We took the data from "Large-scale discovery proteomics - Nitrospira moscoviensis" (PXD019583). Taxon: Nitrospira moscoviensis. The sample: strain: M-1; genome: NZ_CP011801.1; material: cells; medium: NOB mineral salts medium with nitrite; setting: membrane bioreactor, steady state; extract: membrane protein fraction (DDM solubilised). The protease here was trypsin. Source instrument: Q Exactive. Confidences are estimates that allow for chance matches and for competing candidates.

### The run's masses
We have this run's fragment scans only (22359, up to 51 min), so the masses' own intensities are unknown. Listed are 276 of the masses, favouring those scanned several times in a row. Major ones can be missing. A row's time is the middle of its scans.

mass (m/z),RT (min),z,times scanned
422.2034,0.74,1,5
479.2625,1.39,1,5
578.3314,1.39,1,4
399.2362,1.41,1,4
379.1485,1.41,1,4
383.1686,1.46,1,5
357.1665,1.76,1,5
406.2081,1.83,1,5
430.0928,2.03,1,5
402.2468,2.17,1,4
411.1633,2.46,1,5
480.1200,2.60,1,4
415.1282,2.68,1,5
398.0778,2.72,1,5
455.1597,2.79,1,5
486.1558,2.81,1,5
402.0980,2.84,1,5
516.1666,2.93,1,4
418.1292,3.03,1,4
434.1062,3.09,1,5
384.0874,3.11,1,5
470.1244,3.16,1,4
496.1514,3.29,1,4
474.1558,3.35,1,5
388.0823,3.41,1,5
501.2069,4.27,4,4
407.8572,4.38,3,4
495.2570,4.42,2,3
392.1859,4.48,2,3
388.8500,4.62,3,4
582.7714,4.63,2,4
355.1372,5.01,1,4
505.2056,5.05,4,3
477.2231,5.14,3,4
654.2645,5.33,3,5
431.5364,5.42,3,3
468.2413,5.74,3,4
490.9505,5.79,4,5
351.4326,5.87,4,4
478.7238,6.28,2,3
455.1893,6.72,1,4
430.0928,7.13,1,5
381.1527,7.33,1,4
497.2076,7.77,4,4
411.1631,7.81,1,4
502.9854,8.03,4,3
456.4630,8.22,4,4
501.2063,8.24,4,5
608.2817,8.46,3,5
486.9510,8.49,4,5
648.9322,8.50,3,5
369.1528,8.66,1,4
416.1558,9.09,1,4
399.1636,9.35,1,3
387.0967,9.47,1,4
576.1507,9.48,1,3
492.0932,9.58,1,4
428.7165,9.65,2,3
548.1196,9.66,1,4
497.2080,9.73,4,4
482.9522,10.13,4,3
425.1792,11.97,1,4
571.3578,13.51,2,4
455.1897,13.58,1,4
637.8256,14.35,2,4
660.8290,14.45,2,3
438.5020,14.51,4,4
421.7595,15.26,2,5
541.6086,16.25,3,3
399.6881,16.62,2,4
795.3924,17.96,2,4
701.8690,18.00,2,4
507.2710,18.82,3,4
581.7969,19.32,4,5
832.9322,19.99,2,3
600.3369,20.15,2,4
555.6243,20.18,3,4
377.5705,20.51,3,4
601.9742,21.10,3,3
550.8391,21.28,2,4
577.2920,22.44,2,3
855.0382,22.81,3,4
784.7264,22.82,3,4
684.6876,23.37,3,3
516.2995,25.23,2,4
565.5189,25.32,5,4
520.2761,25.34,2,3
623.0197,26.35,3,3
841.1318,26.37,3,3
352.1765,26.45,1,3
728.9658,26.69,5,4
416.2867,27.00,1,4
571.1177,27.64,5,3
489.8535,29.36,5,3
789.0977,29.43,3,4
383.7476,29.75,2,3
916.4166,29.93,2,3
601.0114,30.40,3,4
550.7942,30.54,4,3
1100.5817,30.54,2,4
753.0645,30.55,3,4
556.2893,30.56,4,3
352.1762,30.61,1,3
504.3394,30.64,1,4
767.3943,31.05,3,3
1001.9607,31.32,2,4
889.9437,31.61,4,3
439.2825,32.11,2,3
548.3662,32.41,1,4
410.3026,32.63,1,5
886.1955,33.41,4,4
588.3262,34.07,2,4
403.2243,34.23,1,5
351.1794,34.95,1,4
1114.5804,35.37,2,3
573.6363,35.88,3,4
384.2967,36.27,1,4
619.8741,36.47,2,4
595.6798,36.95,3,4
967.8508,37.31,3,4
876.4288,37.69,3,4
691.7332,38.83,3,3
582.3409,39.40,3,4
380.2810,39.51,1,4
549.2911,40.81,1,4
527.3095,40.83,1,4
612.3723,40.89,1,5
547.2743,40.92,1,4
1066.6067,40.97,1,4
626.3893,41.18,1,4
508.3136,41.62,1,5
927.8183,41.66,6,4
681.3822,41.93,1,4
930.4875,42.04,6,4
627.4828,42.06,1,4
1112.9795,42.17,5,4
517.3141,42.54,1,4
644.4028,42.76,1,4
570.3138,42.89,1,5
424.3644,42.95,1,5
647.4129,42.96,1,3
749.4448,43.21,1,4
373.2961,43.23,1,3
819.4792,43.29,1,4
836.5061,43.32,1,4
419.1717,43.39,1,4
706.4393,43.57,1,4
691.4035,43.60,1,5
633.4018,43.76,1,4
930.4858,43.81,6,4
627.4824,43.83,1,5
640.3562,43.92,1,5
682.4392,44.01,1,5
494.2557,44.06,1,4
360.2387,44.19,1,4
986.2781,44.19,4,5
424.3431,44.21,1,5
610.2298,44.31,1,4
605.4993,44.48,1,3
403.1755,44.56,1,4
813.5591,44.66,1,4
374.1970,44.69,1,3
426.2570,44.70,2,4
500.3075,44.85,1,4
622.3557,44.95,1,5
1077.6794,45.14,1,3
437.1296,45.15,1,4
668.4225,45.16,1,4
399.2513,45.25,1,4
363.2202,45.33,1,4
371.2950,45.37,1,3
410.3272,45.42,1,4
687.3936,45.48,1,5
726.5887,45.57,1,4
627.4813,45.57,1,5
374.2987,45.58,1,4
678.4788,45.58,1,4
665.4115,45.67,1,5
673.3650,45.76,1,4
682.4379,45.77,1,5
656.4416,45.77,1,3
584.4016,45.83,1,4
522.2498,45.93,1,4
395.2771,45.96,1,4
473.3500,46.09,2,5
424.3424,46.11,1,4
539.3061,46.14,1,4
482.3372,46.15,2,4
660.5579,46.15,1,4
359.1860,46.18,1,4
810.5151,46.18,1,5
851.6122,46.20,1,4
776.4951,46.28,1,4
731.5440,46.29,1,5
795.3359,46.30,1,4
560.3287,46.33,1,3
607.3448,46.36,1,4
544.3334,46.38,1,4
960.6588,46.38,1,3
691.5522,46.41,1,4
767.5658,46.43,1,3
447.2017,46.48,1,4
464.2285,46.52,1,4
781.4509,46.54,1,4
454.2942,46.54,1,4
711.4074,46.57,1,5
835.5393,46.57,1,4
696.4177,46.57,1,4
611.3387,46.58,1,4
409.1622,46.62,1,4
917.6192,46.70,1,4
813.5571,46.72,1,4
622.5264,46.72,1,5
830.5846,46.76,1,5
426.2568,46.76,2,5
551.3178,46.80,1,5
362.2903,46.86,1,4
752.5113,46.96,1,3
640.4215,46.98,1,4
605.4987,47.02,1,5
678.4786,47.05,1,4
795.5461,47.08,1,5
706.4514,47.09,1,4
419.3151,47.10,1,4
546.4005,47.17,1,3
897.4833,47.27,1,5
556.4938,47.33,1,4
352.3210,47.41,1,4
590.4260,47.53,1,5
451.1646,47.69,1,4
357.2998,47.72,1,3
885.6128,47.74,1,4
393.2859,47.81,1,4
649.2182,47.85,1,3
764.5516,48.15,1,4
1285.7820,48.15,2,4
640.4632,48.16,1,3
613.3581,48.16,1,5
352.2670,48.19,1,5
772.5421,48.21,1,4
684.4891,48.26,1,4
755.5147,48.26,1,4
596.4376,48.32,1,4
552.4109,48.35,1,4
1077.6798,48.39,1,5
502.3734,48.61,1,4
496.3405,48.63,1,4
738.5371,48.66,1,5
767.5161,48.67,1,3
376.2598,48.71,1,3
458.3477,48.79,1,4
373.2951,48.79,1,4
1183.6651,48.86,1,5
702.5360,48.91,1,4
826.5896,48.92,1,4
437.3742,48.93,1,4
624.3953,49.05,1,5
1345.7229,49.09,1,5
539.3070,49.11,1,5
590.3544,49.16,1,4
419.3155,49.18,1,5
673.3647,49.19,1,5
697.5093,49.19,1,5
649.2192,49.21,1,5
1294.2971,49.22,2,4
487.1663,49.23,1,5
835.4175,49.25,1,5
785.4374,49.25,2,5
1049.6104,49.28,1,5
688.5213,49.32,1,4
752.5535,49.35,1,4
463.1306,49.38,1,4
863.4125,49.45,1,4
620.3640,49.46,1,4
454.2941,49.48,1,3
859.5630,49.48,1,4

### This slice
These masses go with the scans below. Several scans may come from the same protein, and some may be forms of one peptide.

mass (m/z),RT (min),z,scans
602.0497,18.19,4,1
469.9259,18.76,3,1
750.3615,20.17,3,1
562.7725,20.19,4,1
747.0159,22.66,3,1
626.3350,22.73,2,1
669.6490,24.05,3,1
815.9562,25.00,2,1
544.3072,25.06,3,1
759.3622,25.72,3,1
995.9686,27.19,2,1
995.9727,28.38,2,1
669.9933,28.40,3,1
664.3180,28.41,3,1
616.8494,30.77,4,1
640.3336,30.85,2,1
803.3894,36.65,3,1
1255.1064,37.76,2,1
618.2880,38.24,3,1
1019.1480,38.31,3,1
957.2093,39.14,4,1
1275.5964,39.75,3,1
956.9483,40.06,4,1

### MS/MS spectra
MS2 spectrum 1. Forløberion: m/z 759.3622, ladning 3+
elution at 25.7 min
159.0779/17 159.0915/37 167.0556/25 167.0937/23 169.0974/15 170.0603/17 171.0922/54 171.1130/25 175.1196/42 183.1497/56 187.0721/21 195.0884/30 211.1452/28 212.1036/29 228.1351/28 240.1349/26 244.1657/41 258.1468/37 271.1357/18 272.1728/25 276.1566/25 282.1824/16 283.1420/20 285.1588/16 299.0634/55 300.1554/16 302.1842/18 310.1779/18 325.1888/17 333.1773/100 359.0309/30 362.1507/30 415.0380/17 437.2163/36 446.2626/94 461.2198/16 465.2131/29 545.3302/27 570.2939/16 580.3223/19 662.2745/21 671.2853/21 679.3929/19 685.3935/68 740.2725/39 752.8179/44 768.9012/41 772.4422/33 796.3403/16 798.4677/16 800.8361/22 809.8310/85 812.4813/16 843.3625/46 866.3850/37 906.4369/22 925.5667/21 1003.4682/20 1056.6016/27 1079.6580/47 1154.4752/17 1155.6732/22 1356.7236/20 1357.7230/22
Possible sequences:
1. (+27.99)-IEGHC(+57.02)DERGTSAYNLVLGEK - 0.85
From: Peptidoglycan-associated protein (pal, A0A0K2GHI3)
Marked peaks: 167.0937 = y3²⁺; 258.1468 = y2-H2O; 276.1566 = y2; 300.1554 = a3; 333.1773 = y3; 437.2163 = a4; 446.2626 = y4; 465.2131 = b4; 545.3302 = y5; 662.2745 = b12-H2O²⁺; 671.2853 = b12²⁺; 740.2725 = b6; 752.8179 = b13²⁺; 768.9012 = y14²⁺; 772.4422 = y7; 800.8361 = b14-H2O²⁺; 809.8310 = b14²⁺; 866.3850 = b15²⁺; 906.4369 = y16²⁺; 1003.4682 = y18²⁺

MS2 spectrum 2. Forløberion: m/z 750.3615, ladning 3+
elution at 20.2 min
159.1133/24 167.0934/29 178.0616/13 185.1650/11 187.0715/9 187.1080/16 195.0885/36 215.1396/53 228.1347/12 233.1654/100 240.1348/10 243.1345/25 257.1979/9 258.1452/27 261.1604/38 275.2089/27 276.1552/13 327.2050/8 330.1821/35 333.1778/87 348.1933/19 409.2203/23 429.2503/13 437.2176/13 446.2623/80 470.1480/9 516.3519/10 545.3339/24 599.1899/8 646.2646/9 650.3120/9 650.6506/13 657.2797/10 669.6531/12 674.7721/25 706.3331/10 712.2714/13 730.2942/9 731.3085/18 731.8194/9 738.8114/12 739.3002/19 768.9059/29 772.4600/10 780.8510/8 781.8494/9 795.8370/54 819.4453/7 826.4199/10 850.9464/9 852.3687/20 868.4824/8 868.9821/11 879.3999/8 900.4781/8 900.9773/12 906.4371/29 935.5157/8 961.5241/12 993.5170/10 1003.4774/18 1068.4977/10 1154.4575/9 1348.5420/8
Possible sequences:
1. IEGHC(+57.02)DERGTSAYNLVLGEK isolated at M+1 - 0.99
From: Peptidoglycan-associated protein (pal, A0A0K2GHI3)
Marked peaks: 167.0934 = y3²⁺; 187.0715 = internal EG; 195.0885 = internal GH; 215.1396 = a2; 228.1347 = internal NL; 243.1345 = b2; 258.1452 = y2-H2O; 276.1552 = y2; 327.2050 = internal NLV; 333.1778 = y3; 409.2203 = a4; 437.2176 = b4; 446.2623 = y4; 470.1480 = internal GHC(+57.02)D; 545.3339 = y5; 650.3120 = y17³⁺; 650.6506 = y17³⁺ isotope; 657.2797 = b12²⁺; 712.2714 = b6; 730.2942 = b13-NH3²⁺; 738.8114 = b13²⁺; 768.9059 = y14²⁺; 772.4600 = y7; 795.8370 = b14²⁺; 826.4199 = y15²⁺; 852.3687 = b15²⁺; 906.4371 = y16²⁺; 935.5157 = y8; 1003.4774 = y18²⁺

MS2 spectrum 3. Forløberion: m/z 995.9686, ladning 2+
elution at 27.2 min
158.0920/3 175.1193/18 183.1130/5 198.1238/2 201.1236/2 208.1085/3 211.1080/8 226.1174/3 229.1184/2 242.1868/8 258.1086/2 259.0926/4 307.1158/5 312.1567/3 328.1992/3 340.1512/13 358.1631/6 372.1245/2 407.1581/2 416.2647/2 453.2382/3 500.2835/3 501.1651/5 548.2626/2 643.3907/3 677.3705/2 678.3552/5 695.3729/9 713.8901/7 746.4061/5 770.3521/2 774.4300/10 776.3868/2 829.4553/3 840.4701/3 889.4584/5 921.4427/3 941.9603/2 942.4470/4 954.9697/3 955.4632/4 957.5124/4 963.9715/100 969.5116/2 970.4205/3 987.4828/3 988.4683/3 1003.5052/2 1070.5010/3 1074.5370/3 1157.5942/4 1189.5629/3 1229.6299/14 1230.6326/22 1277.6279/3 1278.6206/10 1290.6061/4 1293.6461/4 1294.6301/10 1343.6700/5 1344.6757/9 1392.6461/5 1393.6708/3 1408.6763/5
Possible sequences:
1. (-17.03)-QMEEIRAEQM(+15.99)ASATAGLR - 0.90
From: Peptidoglycan-associated protein (pal, A0A0K2GHI3)
Marked peaks: 158.0920 = y1-NH3; 175.1193 = y1; 328.1992 = y3-NH3; 372.1245 = b3; 416.2647 = y4; 500.2835 = y5-NH3; 501.1651 = b4; 746.4061 = y8; 770.3521 = b6; 829.4553 = y9-CH4SO; 957.5124 = y10-CH4SO; 963.9715 = p-CH4SO²⁺; 970.4205 = b8; 1003.5052 = y10-H2O; 1157.5942 = y12-CH4SO
Probable co-eluting peptide: EVELKNPYENMGAQLVR [z=2] - 229.1184 = b2; 358.1631 = b3; 643.3907 = y6; 774.4300 = y7; 1277.6279 = y11

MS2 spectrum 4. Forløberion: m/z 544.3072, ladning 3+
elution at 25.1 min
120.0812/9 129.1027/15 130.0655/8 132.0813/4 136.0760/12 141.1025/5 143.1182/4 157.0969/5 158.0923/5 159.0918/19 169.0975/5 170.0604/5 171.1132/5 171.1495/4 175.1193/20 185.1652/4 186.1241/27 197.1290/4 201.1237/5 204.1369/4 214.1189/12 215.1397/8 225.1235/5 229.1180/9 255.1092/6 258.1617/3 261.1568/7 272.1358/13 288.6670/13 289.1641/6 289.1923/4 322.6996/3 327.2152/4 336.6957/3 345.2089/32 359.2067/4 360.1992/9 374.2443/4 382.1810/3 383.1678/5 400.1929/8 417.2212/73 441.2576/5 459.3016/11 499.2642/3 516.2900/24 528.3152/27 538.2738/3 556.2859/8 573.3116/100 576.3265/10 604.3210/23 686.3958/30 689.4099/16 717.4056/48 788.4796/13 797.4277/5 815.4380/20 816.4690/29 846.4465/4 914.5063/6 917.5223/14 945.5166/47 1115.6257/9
Possible sequences:
1. AVRNYLVELGVGANR - 0.99
From: Peptidoglycan-associated protein (pal, A0A0K2GHI3)
Marked peaks: 129.1027 = internal GV-CO; 136.0760 = immonium Y; 143.1182 = a2; 157.0969 = internal GV; 158.0923 = y1-NH3; 171.1132 = b2; 175.1193 = y1; 201.1237 = internal VE-CO; 214.1189 = internal GVG; 229.1180 = internal VE; 272.1358 = y2-NH3; 289.1641 = y2; 327.2152 = b3; 359.2067 = b6²⁺; 360.1992 = y3; 400.1929 = y4-NH3; 417.2212 = y4; 441.2576 = b4; 499.2642 = y5-NH3; 516.2900 = y5; 556.2859 = y6-NH3; 573.3116 = y6; 576.3265 = a5; 604.3210 = b5; 686.3958 = y7; 689.4099 = a6; 717.4056 = b6; 788.4796 = a7; 797.4277 = y8-H2O; 815.4380 = y8; 816.4690 = b7; 914.5063 = y9; 917.5223 = a8; 945.5166 = b8; 1115.6257 = b10

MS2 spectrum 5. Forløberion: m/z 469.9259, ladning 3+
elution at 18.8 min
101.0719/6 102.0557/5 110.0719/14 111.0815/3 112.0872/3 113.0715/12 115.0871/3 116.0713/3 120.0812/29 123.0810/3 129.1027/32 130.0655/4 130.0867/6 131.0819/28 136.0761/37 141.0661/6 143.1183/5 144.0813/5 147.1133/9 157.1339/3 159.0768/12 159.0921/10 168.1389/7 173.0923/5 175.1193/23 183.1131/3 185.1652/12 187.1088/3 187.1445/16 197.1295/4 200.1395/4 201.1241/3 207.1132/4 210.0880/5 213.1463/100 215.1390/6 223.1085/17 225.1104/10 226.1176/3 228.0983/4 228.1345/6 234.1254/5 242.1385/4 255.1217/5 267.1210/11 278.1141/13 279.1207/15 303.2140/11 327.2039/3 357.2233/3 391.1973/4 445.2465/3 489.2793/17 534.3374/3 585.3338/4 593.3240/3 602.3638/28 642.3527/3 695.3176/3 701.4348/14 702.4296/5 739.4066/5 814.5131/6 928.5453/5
Possible sequences:
1. GTSAYNLVLGEKR - 0.99
From: Peptidoglycan-associated protein (pal, A0A0K2GHI3)
Marked peaks: 102.0557 = immonium E; 112.0872 = immonium R-NH3; 131.0819 = a2; 136.0761 = immonium Y; 141.0661 = b2-H2O; 159.0768 = b2; 175.1193 = y1; 228.0983 = b3-H2O; 303.2140 = y2; 327.2039 = internal NLV; 391.1973 = internal YNL; 489.2793 = y4; 585.3338 = y5-NH3; 602.3638 = y5; 701.4348 = y6; 814.5131 = y7

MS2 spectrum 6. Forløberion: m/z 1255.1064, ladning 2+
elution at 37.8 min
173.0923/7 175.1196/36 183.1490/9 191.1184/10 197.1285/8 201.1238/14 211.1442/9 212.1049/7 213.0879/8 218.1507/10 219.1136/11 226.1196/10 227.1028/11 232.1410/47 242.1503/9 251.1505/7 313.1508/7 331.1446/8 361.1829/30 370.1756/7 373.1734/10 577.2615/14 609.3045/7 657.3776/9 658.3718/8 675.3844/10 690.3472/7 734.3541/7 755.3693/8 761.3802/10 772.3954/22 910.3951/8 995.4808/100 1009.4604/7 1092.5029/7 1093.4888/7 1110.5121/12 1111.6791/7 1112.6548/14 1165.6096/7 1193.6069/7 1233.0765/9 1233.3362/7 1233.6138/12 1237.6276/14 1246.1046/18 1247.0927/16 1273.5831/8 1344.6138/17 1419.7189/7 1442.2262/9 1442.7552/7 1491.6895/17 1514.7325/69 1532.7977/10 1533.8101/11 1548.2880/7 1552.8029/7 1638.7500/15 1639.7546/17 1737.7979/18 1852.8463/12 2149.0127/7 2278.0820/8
Possible sequences:
1. SATAGLRDVFFAYDSFAISEEGR - 0.99
From: Peptidoglycan-associated protein (pal, A0A0K2GHI3)
Marked peaks: 173.0923 = internal AT; 175.1196 = y1; 191.1184 = internal FA-CO; 201.1238 = internal IS; 219.1136 = internal FA; 232.1410 = y2; 242.1503 = internal AGL; 313.1508 = b4-H2O; 361.1829 = y3; 370.1756 = b5-H2O; 577.2615 = y5; 657.3776 = b7; 690.3472 = y6; 755.3693 = b8-NH3; 761.3802 = y7; 772.3954 = b8; 995.4808 = y9; 1092.5029 = y10-H2O; 1093.4888 = y10-NH3; 1110.5121 = y10; 1165.6096 = b11; 1246.1046 = p-H2O²⁺; 1273.5831 = y11; 1344.6138 = y12; 1491.6895 = y13; 1514.7325 = b14; 1638.7500 = y14; 1639.7546 = y14 isotope; 1737.7979 = y15; 1852.8463 = y16; 2149.0127 = b20; 2278.0820 = b21

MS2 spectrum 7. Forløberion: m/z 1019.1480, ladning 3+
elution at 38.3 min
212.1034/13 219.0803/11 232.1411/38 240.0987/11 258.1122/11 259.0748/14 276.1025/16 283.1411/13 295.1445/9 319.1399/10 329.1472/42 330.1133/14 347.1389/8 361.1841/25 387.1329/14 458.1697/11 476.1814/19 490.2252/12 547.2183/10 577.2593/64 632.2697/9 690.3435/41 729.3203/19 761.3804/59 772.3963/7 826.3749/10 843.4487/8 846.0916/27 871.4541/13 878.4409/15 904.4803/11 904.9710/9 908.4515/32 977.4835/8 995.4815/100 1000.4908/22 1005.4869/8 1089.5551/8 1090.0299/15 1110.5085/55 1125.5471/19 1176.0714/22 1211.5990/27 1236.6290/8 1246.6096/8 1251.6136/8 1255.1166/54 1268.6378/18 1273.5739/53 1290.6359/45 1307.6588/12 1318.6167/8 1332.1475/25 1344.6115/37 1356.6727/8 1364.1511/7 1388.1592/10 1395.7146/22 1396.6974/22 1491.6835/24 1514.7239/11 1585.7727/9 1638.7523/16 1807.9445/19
Relative to scan 6, this peptide measures about 546.22 Da heavier. The peaks in common include that scan's y6, y7, y9, y10, y11, y12, y13 and y14. Shifted by that mass: scan 6's b8 to 1318.6167 (b13 here).
Possible sequences:
1. AEQM(+15.99)ASATAGLRDVFFAYDSFAISEEGR - 0.99
From: Peptidoglycan-associated protein (pal, A0A0K2GHI3)
Marked peaks: 219.0803 = internal M(+15.99)A; 232.1411 = y2; 276.1025 = internal QM(+15.99); 295.1445 = internal FF; 329.1472 = b3; 347.1389 = internal QM(+15.99)A; 361.1841 = y3; 458.1697 = b4-H2O; 476.1814 = b4; 490.2252 = y4; 547.2183 = b5; 577.2593 = y5; 690.3435 = y6; 761.3804 = y7; 908.4515 = y8; 995.4815 = y9; 1090.0299 = y19²⁺; 1110.5085 = y10; 1125.5471 = y20²⁺; 1176.0714 = y21²⁺; 1211.5990 = y22²⁺; 1255.1166 = y23²⁺; 1273.5739 = y11; 1290.6359 = y24²⁺; 1318.6167 = b13; 1332.1475 = y25-CH4SO²⁺; 1344.6115 = y12; 1364.1511 = y25²⁺; 1491.6835 = y13; 1638.7523 = y14

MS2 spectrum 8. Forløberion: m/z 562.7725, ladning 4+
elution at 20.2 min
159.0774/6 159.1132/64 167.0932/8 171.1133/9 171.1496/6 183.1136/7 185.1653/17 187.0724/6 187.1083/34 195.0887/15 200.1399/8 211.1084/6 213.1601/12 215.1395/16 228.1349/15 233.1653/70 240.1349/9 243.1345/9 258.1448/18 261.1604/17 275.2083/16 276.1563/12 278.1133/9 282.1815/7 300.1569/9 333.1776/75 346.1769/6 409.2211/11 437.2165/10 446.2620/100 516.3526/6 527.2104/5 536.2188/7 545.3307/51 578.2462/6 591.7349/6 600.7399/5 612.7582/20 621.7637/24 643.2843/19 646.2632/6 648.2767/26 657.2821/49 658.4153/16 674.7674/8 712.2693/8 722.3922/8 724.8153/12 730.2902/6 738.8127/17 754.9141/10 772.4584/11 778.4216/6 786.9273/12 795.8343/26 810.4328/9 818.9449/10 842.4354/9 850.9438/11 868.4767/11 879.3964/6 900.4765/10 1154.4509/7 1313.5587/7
Relative to scan 1, the neutral mass is about 28.00 Da lighter. Shared peaks include that scan's y2, y3, y3²⁺, y4, y5 and y7. Shifted by that mass, divided by the ion's charge: scan 1's b4 to 437.2165, b6 to 712.2693, b12²⁺ to 657.2821, b13²⁺ to 738.8127, b14²⁺ to 795.8343.
Possible sequences:
1. IEGHC(+57.02)DERGTSAYNLVLGEK - 0.99
From: Peptidoglycan-associated protein (pal, A0A0K2GHI3)
Marked peaks: 159.0774 = internal GT; 167.0932 = y3²⁺; 171.1133 = internal LG; 185.1653 = internal LV-CO; 187.0724 = internal EG; 195.0887 = internal GH; 200.1399 = internal NL-CO; 213.1601 = internal LV; 215.1395 = a2; 228.1349 = internal NL; 243.1345 = b2; 258.1448 = y2-H2O; 276.1563 = y2; 278.1133 = internal YN; 300.1569 = b3; 333.1776 = y3; 409.2211 = a4; 437.2165 = b4; 446.2620 = y4; 545.3307 = y5; 578.2462 = b10²⁺; 612.7582 = b11-H2O²⁺; 621.7637 = b11²⁺; 648.2767 = b12-H2O²⁺; 657.2821 = b12²⁺; 658.4153 = y6; 712.2693 = b6; 738.8127 = b13²⁺; 772.4584 = y7; 795.8343 = b14²⁺; 1313.5587 = b12

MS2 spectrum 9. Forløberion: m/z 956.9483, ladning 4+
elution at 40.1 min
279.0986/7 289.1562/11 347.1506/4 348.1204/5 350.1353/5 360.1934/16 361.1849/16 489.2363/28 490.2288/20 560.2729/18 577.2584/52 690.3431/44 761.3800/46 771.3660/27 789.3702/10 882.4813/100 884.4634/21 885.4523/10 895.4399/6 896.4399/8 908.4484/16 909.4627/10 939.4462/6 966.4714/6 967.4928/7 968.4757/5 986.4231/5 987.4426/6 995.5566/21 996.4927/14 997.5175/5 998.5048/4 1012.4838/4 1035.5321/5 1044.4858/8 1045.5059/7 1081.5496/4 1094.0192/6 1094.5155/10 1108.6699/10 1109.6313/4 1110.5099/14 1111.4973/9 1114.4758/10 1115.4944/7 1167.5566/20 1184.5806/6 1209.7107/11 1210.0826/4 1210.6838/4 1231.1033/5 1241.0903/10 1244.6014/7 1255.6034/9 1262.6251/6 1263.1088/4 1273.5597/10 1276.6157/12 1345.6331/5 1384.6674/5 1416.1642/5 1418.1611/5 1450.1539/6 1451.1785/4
Relative to scan 7, this peptide measures about 769.34 Da heavier. Shared peaks include that scan's y3, y4, y5, y6, y7, y8, y10 and y11.
Possible sequences:
1. (-17.03)-QM(+15.99)EEIRAEQMASATAGLRDVFFAYDSFAISEEGR - 0.85
From: Peptidoglycan-associated protein (pal, A0A0K2GHI3)
Marked peaks: 279.0986 = internal YD; 350.1353 = internal AYD; 361.1849 = y3; 489.2363 = y9-H2O²⁺; 490.2288 = y4; 577.2584 = y5; 690.3431 = y6; 761.3800 = y7; 908.4484 = y8; 986.4231 = b8; 1044.4858 = b19²⁺; 1094.0192 = b20²⁺; 1094.5155 = b20²⁺ isotope; 1110.5099 = y10; 1114.4758 = b9; 1167.5566 = b21²⁺; 1241.0903 = b22²⁺; 1273.5597 = y11; 1276.6157 = b23²⁺; 1450.1539 = b26-H2O²⁺

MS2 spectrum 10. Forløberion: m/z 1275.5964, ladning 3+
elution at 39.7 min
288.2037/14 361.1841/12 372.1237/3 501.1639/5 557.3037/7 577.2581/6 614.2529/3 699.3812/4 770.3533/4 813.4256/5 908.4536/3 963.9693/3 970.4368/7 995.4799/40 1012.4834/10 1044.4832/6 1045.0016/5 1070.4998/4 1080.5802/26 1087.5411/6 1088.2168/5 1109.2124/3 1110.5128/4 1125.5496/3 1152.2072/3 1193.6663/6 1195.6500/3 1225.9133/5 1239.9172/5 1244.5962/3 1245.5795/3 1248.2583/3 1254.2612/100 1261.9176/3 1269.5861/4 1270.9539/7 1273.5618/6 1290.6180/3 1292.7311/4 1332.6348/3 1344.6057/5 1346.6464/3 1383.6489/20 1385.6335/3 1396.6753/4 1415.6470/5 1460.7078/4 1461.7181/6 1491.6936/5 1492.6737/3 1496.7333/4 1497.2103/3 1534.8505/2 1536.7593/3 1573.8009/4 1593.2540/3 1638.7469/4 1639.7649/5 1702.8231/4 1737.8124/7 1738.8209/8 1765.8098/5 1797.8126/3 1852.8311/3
Same neutral mass as scan 9, in a different charge state and at about the same time. A modification may sit on another residue here, which would move the fragments between the two sites. Recurring here: scan 9's b19²⁺, y3, y5, y8, y10 and y11.
Possible sequences:
1. (-17.03)-QMEEIRAEQM(+15.99)ASATAGLRDVFFAYDSFAISEEGR - 0.99
From: Peptidoglycan-associated protein (pal, A0A0K2GHI3)
Marked peaks: 361.1841 = y3; 372.1237 = b3; 501.1639 = b4; 577.2581 = y5; 614.2529 = b5; 770.3533 = b6; 908.4536 = y8; 970.4368 = b8; 995.4799 = y9; 1044.4832 = b19²⁺; 1110.5128 = y10; 1125.5496 = y20²⁺; 1254.2612 = p-CH4SO³⁺; 1269.5861 = p-H2O³⁺; 1273.5618 = y11; 1290.6180 = y24²⁺; 1344.6057 = y12; 1415.6470 = b25²⁺; 1491.6936 = y13; 1492.6737 = y27²⁺; 1638.7469 = y14; 1737.8124 = y15; 1738.8209 = y15 isotope; 1852.8311 = y16

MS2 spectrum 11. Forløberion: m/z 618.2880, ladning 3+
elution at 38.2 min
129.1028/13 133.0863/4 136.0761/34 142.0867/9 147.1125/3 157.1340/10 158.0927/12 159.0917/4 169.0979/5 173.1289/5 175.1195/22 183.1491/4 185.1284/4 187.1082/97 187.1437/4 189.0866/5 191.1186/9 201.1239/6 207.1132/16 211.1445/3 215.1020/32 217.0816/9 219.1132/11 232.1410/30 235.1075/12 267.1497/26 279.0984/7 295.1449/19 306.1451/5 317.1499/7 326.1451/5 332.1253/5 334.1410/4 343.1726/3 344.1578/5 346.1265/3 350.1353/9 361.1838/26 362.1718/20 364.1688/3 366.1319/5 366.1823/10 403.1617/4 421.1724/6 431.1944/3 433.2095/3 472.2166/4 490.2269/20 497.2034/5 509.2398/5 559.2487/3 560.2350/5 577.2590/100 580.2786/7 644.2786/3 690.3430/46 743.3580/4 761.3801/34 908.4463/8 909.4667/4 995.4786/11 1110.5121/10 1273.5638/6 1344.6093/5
Against scan 6, the neutral mass is about 656.36 Da lighter. Recurring here: scan 6's y3, y5, y6, y7, y9, y10, y11 and y12.
Possible sequences:
1. DVFFAYDSFAISEEGR - 0.99
From: Peptidoglycan-associated protein (pal, A0A0K2GHI3)
Marked peaks: 136.0761 = immonium Y; 157.1340 = internal AI-CO; 158.0927 = y1-NH3; 173.1289 = internal IS-CO; 175.1195 = y1; 185.1284 = internal AI; 187.1082 = a2; 189.0866 = internal SE-CO; 191.1186 = internal FA-CO; 201.1239 = internal IS; 207.1132 = internal AY-CO; 215.1020 = b2; 217.0816 = internal SE; 219.1132 = internal FA; 232.1410 = y2; 235.1075 = internal AY; 267.1497 = internal FF-CO; 279.0984 = internal YD; 295.1449 = internal FF; 306.1451 = internal SFA; 343.1726 = y3-H2O; 344.1578 = b3-H2O; 346.1265 = internal SEE; 350.1353 = internal AYD; 361.1838 = y3; 362.1718 = b3; 366.1319 = internal YDS; 366.1823 = internal FFA; 421.1724 = internal DSFA; 472.2166 = y4-H2O; 490.2269 = y4; 497.2034 = internal FAYD; 509.2398 = b4; 559.2487 = y5-H2O; 560.2350 = y5-NH3; 577.2590 = y5; 580.2786 = b5; 690.3430 = y6; 761.3801 = y7; 908.4463 = y8; 995.4786 = y9; 1110.5121 = y10; 1273.5638 = y11; 1344.6093 = y12

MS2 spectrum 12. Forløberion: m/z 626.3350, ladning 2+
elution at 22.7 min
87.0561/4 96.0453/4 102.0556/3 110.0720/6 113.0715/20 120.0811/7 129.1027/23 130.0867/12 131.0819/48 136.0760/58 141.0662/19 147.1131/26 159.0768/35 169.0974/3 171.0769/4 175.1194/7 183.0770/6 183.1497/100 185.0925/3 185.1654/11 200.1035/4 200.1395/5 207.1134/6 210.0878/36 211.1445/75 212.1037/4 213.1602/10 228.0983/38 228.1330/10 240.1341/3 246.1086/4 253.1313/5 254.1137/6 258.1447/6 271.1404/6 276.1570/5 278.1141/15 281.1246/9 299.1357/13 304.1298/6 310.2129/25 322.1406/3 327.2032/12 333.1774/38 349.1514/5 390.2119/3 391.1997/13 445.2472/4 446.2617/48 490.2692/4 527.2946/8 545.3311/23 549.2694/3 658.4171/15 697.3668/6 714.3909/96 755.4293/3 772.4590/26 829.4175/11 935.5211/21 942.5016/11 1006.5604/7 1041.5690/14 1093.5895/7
Relative to scan 5, the neutral mass is about 156.10 Da lighter. The peaks in common include that scan's b2. Moved by the same mass: scan 5's y2 to 147.1131 (y1 here), y4 to 333.1774 (y3 here), y5 to 446.2617 (y4 here), y6 to 545.3311 (y5 here), y7 to 658.4171 (y6 here).
Possible sequences:
1. GTSAYNLVLGEK - 0.99
From: Peptidoglycan-associated protein (pal, A0A0K2GHI3)
Marked peaks: 87.0561 = immonium N; 102.0556 = immonium E; 129.1027 = y1-H2O; 130.0867 = y1-NH3; 131.0819 = a2; 136.0760 = immonium Y; 141.0662 = b2-H2O; 147.1131 = y1; 159.0768 = b2; 185.1654 = internal LV-CO; 200.1395 = internal NL-CO; 213.1602 = internal LV; 228.0983 = b3-H2O; 228.1330 = internal NL; 246.1086 = b3; 258.1447 = y2-H2O; 276.1570 = y2; 278.1141 = internal YN; 299.1357 = b4-H2O; 304.1298 = internal SAY-H2O; 322.1406 = internal SAY; 327.2032 = internal NLV; 333.1774 = y3; 349.1514 = internal AYN; 391.1997 = internal YNL; 446.2617 = y4; 490.2692 = internal YNLV; 545.3311 = y5; 658.4171 = y6; 755.4293 = y7-NH3; 772.4590 = y7; 935.5211 = y8; 1006.5604 = y9; 1093.5895 = y10

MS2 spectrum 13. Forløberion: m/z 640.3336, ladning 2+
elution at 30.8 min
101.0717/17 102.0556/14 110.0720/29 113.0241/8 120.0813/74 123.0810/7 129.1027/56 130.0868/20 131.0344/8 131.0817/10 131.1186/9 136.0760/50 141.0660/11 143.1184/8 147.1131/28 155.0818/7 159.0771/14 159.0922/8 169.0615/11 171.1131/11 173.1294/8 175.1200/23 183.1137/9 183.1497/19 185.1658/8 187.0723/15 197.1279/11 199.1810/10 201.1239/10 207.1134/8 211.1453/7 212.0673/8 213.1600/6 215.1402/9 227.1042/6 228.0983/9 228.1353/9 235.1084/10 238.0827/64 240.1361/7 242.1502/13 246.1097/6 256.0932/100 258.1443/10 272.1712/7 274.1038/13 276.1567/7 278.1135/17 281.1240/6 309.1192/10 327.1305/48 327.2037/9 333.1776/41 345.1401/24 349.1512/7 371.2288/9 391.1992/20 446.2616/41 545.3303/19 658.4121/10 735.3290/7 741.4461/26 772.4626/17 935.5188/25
Against scan 12, this peptide measures about 28.00 Da heavier. Recurring here: scan 12's y1, y2, y3, y4, y5, y6, y7 and y8. Moved by the same mass: that scan's b2 to 187.0723, b3 to 274.1038.
Possible sequences:
1. (+27.99)-GTSAYNLVLGEK - 0.90
From: Peptidoglycan-associated protein (pal, A0A0K2GHI3)
Marked peaks: 102.0556 = immonium E; 129.1027 = y1-H2O; 130.0868 = y1-NH3; 136.0760 = immonium Y; 143.1184 = internal LG-CO; 147.1131 = y1; 159.0771 = a2; 169.0615 = b2-H2O; 171.1131 = internal LG; 185.1658 = internal LV-CO; 187.0723 = b2; 207.1134 = internal AY-CO; 213.1600 = internal LV; 228.1353 = internal NL; 235.1084 = internal AY; 246.1097 = a3; 256.0932 = b3-H2O; 258.1443 = y2-H2O; 274.1038 = b3; 276.1567 = y2; 278.1135 = internal YN; 327.1305 = b4-H2O; 327.2037 = internal NLV; 333.1776 = y3; 345.1401 = b4; 349.1512 = internal AYN; 391.1992 = internal YNL; 446.2616 = y4; 545.3303 = y5; 658.4121 = y6; 735.3290 = b7; 772.4626 = y7; 935.5188 = y8

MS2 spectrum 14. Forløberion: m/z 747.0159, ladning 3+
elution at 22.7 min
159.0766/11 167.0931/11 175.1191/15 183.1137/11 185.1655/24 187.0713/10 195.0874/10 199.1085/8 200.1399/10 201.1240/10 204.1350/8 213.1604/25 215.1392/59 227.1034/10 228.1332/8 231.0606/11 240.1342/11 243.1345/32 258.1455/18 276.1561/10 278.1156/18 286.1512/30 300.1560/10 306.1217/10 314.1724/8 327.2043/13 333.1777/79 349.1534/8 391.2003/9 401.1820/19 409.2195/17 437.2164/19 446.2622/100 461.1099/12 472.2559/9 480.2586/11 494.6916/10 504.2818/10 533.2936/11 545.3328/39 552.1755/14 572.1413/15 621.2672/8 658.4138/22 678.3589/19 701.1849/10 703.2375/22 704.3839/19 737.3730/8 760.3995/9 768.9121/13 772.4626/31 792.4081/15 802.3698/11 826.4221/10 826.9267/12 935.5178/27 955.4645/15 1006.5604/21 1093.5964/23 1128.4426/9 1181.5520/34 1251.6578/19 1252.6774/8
Compared with scan 8, the neutral mass is about 9.04 Da lighter. The peaks in common include scan 8's b4, y2, y3, y3²⁺, y4, y5, y6 and y7. Moved by the same mass: that scan's b6 to 703.2375.
Possible sequences:
1. IEGHC(+47.98)DERGTSAYNLVLGEK - 0.90
From: Peptidoglycan-associated protein (pal, A0A0K2GHI3)
Marked peaks: 159.0766 = internal GT; 167.0931 = y3²⁺; 185.1655 = internal LV-CO; 187.0713 = internal EG; 195.0874 = internal GH; 200.1399 = internal NL-CO; 213.1604 = internal LV; 215.1392 = a2; 228.1332 = internal NL; 243.1345 = b2; 258.1455 = y2-H2O; 276.1561 = y2; 278.1156 = internal YN; 286.1512 = internal ER; 300.1560 = b3; 327.2043 = internal NLV; 333.1777 = y3; 349.1534 = internal AYN; 391.2003 = internal YNL; 401.1820 = internal DER; 409.2195 = a4; 437.2164 = b4; 446.2622 = y4; 461.1099 = internal GHC(+47.98)D; 494.6916 = b8²⁺; 545.3328 = y5; 552.1755 = internal C(+47.98)DER; 658.4138 = y6; 703.2375 = b6; 704.3839 = y13²⁺; 760.3995 = y14-NH3²⁺; 768.9121 = y14²⁺; 772.4626 = y7; 826.4221 = y15²⁺; 826.9267 = y15²⁺ isotope; 935.5178 = y8; 1006.5604 = y9; 1093.5964 = y10; 1128.4426 = b10-H2O; 1251.6578 = y12

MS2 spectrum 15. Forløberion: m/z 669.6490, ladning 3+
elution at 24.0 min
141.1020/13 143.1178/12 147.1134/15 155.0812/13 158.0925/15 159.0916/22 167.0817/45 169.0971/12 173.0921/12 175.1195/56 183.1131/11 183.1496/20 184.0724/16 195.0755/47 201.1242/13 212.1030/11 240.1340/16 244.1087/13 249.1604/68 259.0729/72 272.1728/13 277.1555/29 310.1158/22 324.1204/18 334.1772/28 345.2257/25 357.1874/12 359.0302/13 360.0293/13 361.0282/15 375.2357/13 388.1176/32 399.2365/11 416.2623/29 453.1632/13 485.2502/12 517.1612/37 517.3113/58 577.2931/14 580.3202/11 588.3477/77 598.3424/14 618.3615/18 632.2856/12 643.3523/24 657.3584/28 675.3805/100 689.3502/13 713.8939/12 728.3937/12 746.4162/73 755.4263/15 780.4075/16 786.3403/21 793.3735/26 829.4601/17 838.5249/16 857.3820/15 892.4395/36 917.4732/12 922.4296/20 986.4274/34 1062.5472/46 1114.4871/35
Compared with scan 3, the neutral mass is about 16.00 Da heavier. The peaks in common include scan 3's y1, y4 and y8. Shifted by that mass: that scan's b3 to 388.1176, b4 to 517.1612, b6 to 786.3403, b8 to 986.4274.
Possible sequences:
1. (-17.03)-QM(+15.99)EEIRAEQM(+15.99)ASATAGLR - 0.99
From: Peptidoglycan-associated protein (pal, A0A0K2GHI3)
Marked peaks: 155.0812 = internal AT-H2O; 158.0925 = y1-NH3; 173.0921 = internal AT; 175.1195 = y1; 195.0755 = b2-CH4SO; 259.0729 = b2; 324.1204 = b3-CH4SO; 345.2257 = y3; 357.1874 = internal RAE; 388.1176 = b3; 399.2365 = y4-NH3; 416.2623 = y4; 453.1632 = b4-CH4SO; 485.2502 = internal RAEQ; 517.1612 = b4; 517.3113 = y5; 588.3477 = y6; 675.3805 = y7; 689.3502 = y13²⁺; 746.4162 = y8; 786.3403 = b6; 829.4601 = y9-CH4SO; 857.3820 = b7; 922.4296 = b8-CH4SO; 986.4274 = b8; 1114.4871 = b9

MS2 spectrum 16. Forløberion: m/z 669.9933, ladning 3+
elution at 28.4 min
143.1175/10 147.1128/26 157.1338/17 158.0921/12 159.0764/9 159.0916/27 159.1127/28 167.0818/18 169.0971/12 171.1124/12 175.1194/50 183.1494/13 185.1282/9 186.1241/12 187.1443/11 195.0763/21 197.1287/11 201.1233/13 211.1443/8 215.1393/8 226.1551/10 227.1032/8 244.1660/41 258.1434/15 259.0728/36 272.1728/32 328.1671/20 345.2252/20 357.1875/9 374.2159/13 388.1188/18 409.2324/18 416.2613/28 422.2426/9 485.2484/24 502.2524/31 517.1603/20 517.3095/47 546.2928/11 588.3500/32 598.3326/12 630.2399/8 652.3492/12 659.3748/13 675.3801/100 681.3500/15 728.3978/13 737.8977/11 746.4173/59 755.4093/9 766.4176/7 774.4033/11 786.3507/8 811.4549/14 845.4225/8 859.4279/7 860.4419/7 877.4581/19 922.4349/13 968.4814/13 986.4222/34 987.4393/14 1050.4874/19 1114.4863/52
Relative to scan 15, this peptide measures about 1.03 Da heavier. Recurring here: that scan's y1, y3, y4, y5, y6, y7 and y8.
Possible sequences:
1. QM(+15.99)EEIRAEQMASATAGLR - 0.99
From: Peptidoglycan-associated protein (pal, A0A0K2GHI3)
Marked peaks: 143.1175 = internal GL-CO; 158.0921 = y1-NH3; 159.0764 = internal AS; 171.1124 = internal GL; 175.1194 = y1; 259.0728 = b2-NH3; 345.2252 = y3; 357.1875 = internal RAE; 388.1188 = b3-NH3; 416.2613 = y4; 485.2484 = internal RAEQ; 517.1603 = b4-NH3; 517.3095 = y5; 588.3500 = y6; 630.2399 = b5-NH3; 675.3801 = y7; 681.3500 = y13²⁺; 737.8977 = y14²⁺; 746.4173 = y8; 786.3507 = b6-NH3; 877.4581 = y9; 986.4222 = b8-NH3; 1114.4863 = b9-NH3

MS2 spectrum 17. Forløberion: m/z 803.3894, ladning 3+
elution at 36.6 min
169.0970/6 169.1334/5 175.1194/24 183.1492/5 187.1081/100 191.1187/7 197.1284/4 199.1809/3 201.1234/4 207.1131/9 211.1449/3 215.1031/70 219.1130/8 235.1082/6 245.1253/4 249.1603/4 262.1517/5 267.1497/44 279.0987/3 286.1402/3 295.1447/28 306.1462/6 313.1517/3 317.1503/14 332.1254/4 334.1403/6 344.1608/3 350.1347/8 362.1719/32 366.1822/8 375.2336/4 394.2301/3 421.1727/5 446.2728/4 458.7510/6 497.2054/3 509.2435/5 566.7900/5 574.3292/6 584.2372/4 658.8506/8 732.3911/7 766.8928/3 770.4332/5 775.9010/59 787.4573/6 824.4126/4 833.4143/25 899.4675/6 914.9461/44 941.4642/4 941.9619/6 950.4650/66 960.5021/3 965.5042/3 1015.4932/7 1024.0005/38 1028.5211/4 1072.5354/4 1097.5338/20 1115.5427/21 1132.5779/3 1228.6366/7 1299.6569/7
Against scan 11, the neutral mass is about 555.30 Da heavier. Shared peaks include that scan's b2, b3, b4 and y1. Shifted by that mass: that scan's y2 to 787.4573 (y7 here), y5 to 1132.5779 (y10 here).
Possible sequences:
1. DVFFAYDSFAISEEGRQALSR - 0.99
From: Peptidoglycan-associated protein (pal, A0A0K2GHI3)
Marked peaks: 175.1194 = y1; 187.1081 = a2; 191.1187 = internal FA-CO; 201.1234 = internal IS; 207.1131 = internal AY-CO; 215.1031 = b2; 219.1130 = internal FA; 235.1082 = internal AY; 245.1253 = y2-NH3; 262.1517 = y2; 267.1497 = internal FF-CO; 279.0987 = internal YD; 295.1447 = internal FF; 306.1462 = internal SFA; 344.1608 = b3-H2O; 350.1347 = internal AYD; 362.1719 = b3; 366.1822 = internal FFA; 375.2336 = y3; 394.2301 = y7²⁺; 421.1727 = internal DSFA; 446.2728 = y4; 458.7510 = y8²⁺; 497.2054 = internal FAYD; 509.2435 = b4; 566.7900 = y10²⁺; 574.3292 = y5; 658.8506 = y12²⁺; 732.3911 = y13²⁺; 766.8928 = y14-H2O²⁺; 770.4332 = y7-NH3; 775.9010 = y14²⁺; 787.4573 = y7; 824.4126 = y15-H2O²⁺; 833.4143 = y15²⁺; 899.4675 = y8-NH3; 914.9461 = y16²⁺; 941.4642 = y17-H2O²⁺; 941.9619 = y17-H2O²⁺ isotope; 950.4650 = y17²⁺; 1015.4932 = y18-NH3²⁺; 1024.0005 = y18²⁺; 1028.5211 = y9-NH3; 1097.5338 = y19²⁺; 1115.5427 = y10-NH3; 1132.5779 = y10; 1228.6366 = y11-NH3; 1299.6569 = y12-NH3

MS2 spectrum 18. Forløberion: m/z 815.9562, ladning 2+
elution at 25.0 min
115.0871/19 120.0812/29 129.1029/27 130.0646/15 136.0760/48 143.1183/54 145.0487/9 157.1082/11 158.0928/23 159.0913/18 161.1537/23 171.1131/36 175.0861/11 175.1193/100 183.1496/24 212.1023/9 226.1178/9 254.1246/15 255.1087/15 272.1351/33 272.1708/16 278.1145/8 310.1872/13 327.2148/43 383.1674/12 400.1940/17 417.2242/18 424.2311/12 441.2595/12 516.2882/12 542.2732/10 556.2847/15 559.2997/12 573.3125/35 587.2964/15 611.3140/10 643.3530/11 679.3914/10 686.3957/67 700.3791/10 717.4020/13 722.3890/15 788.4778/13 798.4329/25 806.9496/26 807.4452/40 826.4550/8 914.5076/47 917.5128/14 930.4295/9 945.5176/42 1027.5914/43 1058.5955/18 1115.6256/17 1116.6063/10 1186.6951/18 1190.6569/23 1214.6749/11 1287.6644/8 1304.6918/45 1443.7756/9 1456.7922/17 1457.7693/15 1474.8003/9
Same neutral mass as scan 4, in a different charge state and at about the same time. The peaks in common include that scan's b8, b10, y1, y4, y5, y6, y7 and y9.
Possible sequences:
1. AVRNYLVELGVGANR - 0.99
From: Peptidoglycan-associated protein (pal, A0A0K2GHI3)
Marked peaks: 136.0760 = immonium Y; 143.1183 = a2; 157.1082 = y1-H2O; 158.0928 = y1-NH3; 171.1131 = b2; 175.1193 = y1; 272.1351 = y2-NH3; 278.1145 = internal NY; 310.1872 = b3-NH3; 327.2148 = b3; 400.1940 = y4-NH3; 417.2242 = y4; 424.2311 = b4-NH3; 441.2595 = b4; 516.2882 = y5; 556.2847 = y6-NH3; 573.3125 = y6; 587.2964 = b5-NH3; 686.3957 = y7; 700.3791 = b6-NH3; 717.4020 = b6; 722.3890 = y13-NH3²⁺; 806.9496 = p-H2O²⁺; 807.4452 = p-NH3²⁺; 914.5076 = y9; 945.5176 = b8; 1027.5914 = y10; 1058.5955 = b9; 1115.6256 = b10; 1190.6569 = y11; 1287.6644 = y12-NH3; 1304.6918 = y12; 1443.7756 = y13-NH3; 1456.7922 = b14

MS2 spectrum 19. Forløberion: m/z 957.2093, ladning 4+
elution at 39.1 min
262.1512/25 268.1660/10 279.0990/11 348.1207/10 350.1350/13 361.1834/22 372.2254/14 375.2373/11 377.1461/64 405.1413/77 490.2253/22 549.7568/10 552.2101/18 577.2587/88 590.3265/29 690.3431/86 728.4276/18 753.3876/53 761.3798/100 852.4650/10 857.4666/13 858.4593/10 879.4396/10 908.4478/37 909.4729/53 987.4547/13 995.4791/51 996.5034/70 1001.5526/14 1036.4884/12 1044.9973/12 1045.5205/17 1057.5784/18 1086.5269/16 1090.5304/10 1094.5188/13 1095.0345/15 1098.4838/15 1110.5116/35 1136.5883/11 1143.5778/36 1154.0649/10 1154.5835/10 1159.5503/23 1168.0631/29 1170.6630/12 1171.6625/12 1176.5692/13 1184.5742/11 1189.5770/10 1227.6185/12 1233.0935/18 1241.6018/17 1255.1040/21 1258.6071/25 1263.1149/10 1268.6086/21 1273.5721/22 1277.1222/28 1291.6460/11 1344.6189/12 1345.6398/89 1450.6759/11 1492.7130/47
Relative to scan 6, the neutral mass is about 1316.61 Da heavier. Shared peaks include scan 6's y3, y5, y6, y7, y9, y10, y11 and y12.
Possible sequences:
1. QMEEIRAEQMASATAGLRDVFFAYDSFAISEEGR - 0.90
From: Peptidoglycan-associated protein (pal, A0A0K2GHI3)
Marked peaks: 279.0990 = internal YD; 350.1350 = internal AYD; 361.1834 = y3; 490.2253 = y4; 577.2587 = y5; 690.3431 = y6; 761.3798 = y7; 908.4478 = y8; 987.4547 = b8; 995.4791 = y9; 1036.4884 = b19-NH3²⁺; 1044.9973 = b19²⁺; 1094.5188 = b20²⁺; 1098.4838 = b9-NH3; 1110.5116 = y10; 1159.5503 = b21-NH3²⁺; 1168.0631 = b21²⁺; 1189.5770 = y32³⁺; 1233.0935 = b22-NH3²⁺; 1241.6018 = b22²⁺; 1255.1040 = y23²⁺; 1268.6086 = b23-NH3²⁺; 1273.5721 = y11; 1277.1222 = b23²⁺; 1344.6189 = y12; 1450.6759 = b26-H2O²⁺

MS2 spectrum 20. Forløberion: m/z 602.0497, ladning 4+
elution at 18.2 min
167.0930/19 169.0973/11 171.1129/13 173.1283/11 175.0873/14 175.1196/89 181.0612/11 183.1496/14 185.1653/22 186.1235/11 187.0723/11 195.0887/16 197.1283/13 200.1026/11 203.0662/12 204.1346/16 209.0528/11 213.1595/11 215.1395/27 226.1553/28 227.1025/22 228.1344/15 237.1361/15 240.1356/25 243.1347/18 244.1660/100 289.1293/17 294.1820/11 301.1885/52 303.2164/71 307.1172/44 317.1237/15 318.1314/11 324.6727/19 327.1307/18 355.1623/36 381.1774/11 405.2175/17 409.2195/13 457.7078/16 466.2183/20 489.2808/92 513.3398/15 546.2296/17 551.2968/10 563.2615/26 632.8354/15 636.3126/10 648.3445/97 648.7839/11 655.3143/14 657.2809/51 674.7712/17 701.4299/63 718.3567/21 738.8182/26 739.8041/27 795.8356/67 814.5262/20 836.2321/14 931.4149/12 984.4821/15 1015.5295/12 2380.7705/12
Possible sequences:
1. IEGHC(+57.02)DERGTSAYNLVLGEKR isolated at M+1 - 0.90
From: Peptidoglycan-associated protein (pal, A0A0K2GHI3)
Marked peaks: 175.1196 = y1; 215.1395 = a2; 243.1347 = b2; 303.2164 = y2; 489.2808 = y4; 657.2809 = b12²⁺; 701.4299 = y6; 738.8182 = b13²⁺; 795.8356 = b14²⁺; 814.5262 = y7; 984.4821 = y17²⁺

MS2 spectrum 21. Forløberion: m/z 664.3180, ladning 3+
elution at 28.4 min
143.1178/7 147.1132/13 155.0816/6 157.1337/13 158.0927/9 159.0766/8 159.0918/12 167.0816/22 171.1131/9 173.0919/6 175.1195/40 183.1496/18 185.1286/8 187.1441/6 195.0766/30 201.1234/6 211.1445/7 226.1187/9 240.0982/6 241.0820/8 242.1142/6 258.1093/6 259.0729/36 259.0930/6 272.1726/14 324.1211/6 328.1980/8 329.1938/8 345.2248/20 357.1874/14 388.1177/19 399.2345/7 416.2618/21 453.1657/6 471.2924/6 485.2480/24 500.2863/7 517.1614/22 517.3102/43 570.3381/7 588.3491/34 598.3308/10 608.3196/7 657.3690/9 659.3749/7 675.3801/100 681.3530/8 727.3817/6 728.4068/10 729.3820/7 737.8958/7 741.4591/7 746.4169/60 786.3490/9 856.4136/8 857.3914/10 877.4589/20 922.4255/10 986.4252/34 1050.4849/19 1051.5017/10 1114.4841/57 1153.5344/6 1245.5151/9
Same neutral mass as scan 3, in a different charge state. A modification may sit on another residue here, which would move the fragments between the two sites. Recurring here: scan 3's y1, y4 and y8.
Possible sequences:
1. (-17.03)-QM(+15.99)EEIRAEQMASATAGLR - 0.99
From: Peptidoglycan-associated protein (pal, A0A0K2GHI3)
Marked peaks: 143.1178 = internal GL-CO; 155.0816 = internal AT-H2O; 158.0927 = y1-NH3; 159.0766 = internal AS; 171.1131 = internal GL; 173.0919 = internal AT; 175.1195 = y1; 195.0766 = b2-CH4SO; 240.0982 = internal EQ-H2O; 241.0820 = internal EE-H2O; 258.1093 = internal EQ; 259.0729 = b2; 259.0930 = internal EE; 324.1211 = b3-CH4SO; 328.1980 = y3-NH3; 345.2248 = y3; 357.1874 = internal RAE; 388.1177 = b3; 399.2345 = y4-NH3; 416.2618 = y4; 453.1657 = b4-CH4SO; 485.2480 = internal RAEQ; 500.2863 = y5-NH3; 517.1614 = b4; 517.3102 = y5; 570.3381 = y6-H2O; 588.3491 = y6; 657.3690 = y7-H2O; 675.3801 = y7; 681.3530 = y13²⁺; 728.4068 = y8-H2O; 737.8958 = y14²⁺; 746.4169 = y8; 786.3490 = b6; 857.3914 = b7; 877.4589 = y9; 922.4255 = b8-CH4SO; 986.4252 = b8; 1050.4849 = b9-CH4SO; 1114.4841 = b9; 1245.5151 = b10

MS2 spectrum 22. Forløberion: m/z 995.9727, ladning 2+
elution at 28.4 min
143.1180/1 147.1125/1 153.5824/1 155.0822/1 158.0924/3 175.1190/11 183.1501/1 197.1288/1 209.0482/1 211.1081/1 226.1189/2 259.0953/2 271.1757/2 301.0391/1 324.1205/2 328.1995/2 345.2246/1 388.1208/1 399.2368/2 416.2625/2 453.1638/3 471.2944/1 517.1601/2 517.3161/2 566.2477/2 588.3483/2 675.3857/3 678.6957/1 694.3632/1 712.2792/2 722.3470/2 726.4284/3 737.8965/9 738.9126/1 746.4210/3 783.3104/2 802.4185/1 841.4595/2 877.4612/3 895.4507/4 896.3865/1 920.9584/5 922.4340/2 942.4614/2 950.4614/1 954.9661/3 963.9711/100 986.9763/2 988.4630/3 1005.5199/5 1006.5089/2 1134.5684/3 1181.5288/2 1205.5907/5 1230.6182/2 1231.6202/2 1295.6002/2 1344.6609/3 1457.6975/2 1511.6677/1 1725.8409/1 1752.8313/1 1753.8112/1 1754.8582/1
The same neutral mass as scan 21, in a different charge state and at about the same time. The peaks in common include scan 21's y3, y4, y5, y6, y7, y8, y9 and y14²⁺.
Possible sequences:
1. (-17.03)-QM(+15.99)EEIRAEQMASATAGLR - 0.99
From: Peptidoglycan-associated protein (pal, A0A0K2GHI3)
Marked peaks: 158.0924 = y1-NH3; 175.1190 = y1; 271.1757 = y2-NH3; 324.1205 = b3-CH4SO; 328.1995 = y3-NH3; 345.2246 = y3; 388.1208 = b3; 399.2368 = y4-NH3; 416.2625 = y4; 453.1638 = b4-CH4SO; 517.1601 = b4; 517.3161 = y5; 566.2477 = b5-CH4SO; 588.3483 = y6; 675.3857 = y7; 722.3470 = b6-CH4SO; 737.8965 = y14²⁺; 746.4210 = y8; 802.4185 = y15²⁺; 877.4612 = y9; 922.4340 = b8-CH4SO; 963.9711 = p-CH4SO²⁺; 986.9763 = p-H2O²⁺; 1005.5199 = y10; 1134.5684 = y11; 1181.5288 = b10-CH4SO; 1205.5907 = y12; 1344.6609 = y13-NH3; 1752.8313 = b17-CH4SO

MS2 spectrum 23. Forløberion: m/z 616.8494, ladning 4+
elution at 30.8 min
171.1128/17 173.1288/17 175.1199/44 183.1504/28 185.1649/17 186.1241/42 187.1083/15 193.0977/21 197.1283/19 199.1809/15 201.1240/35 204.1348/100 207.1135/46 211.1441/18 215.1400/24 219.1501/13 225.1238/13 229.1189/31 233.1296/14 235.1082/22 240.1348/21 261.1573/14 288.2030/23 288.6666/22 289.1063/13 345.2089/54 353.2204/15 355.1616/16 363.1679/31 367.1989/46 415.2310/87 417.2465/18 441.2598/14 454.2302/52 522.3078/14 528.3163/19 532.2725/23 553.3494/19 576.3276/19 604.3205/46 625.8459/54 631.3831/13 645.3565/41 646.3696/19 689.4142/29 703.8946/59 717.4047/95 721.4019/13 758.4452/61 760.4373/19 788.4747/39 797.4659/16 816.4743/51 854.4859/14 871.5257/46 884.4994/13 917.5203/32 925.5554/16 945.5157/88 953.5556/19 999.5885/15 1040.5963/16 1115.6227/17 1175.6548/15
Against scan 4, this peptide measures about 833.47 Da heavier. The peaks in common include scan 4's b2, b4, b5, b6, b7, b8 and b10.
Possible sequences:
1. AVRNYLVELGVGANRLSVVSYGK - 0.99
From: Peptidoglycan-associated protein (pal, A0A0K2GHI3)
Marked peaks: 171.1128 = b2; 186.1241 = y2-H2O; 187.1083 = y2-NH3; 204.1348 = y2; 367.1989 = y3; 441.2598 = b4; 454.2302 = y4; 576.3276 = a5; 604.3205 = b5; 625.8459 = y12²⁺; 689.4142 = a6; 703.8946 = y14²⁺; 717.4047 = b6; 760.4373 = y15²⁺; 788.4747 = a7; 816.4743 = b7; 854.4859 = b16-H2O²⁺; 917.5203 = a8; 945.5157 = b8; 1040.5963 = b9-H2O; 1115.6227 = b10; 1175.6548 = y11-H2O

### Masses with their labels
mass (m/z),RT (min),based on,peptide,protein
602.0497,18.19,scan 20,IEGHC(+57.02)DERGTSAYNLVLGEKR isolated at M+1,pal
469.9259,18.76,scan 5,GTSAYNLVLGEKR,pal
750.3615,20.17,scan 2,IEGHC(+57.02)DERGTSAYNLVLGEK isolated at M+1,pal
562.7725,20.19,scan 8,IEGHC(+57.02)DERGTSAYNLVLGEK,pal
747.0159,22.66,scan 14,IEGHC(+47.98)DERGTSAYNLVLGEK,pal
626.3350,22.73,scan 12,GTSAYNLVLGEK,pal
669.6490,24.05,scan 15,(-17.03)-QM(+15.99)EEIRAEQM(+15.99)ASATAGLR,pal
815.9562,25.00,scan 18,AVRNYLVELGVGANR,pal
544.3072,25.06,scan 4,AVRNYLVELGVGANR,pal
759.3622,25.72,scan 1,(+27.99)-IEGHC(+57.02)DERGTSAYNLVLGEK,pal
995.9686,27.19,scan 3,(-17.03)-QMEEIRAEQM(+15.99)ASATAGLR,pal
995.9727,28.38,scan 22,(-17.03)-QM(+15.99)EEIRAEQMASATAGLR,pal
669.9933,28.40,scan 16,QM(+15.99)EEIRAEQMASATAGLR,pal
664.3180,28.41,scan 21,(-17.03)-QM(+15.99)EEIRAEQMASATAGLR,pal
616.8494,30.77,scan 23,AVRNYLVELGVGANRLSVVSYGK,pal
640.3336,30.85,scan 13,(+27.99)-GTSAYNLVLGEK,pal
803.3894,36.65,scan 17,DVFFAYDSFAISEEGRQALSR,pal
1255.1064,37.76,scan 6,SATAGLRDVFFAYDSFAISEEGR,pal
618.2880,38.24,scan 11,DVFFAYDSFAISEEGR,pal
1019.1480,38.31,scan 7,AEQM(+15.99)ASATAGLRDVFFAYDSFAISEEGR,pal
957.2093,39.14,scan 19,QMEEIRAEQMASATAGLRDVFFAYDSFAISEEGR,pal
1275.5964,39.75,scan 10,(-17.03)-QMEEIRAEQM(+15.99)ASATAGLRDVFFAYDSFAISEEGR,pal
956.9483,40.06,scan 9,(-17.03)-QM(+15.99)EEIRAEQMASATAGLRDVFFAYDSFAISEEGR,pal

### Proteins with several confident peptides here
- Scans 1, 2, 3, 4, 5, 6, 7, 8, 9, 10, 11, 12, 13, 14, 15, 16, 17, 18, 19, 20, 21, 22 and 23: 12 peptides of Peptidoglycan-associated protein (pal, A0A0K2GHI3). These scans cover residues 121-159, 174-194 and 197-219 of its 246 residues.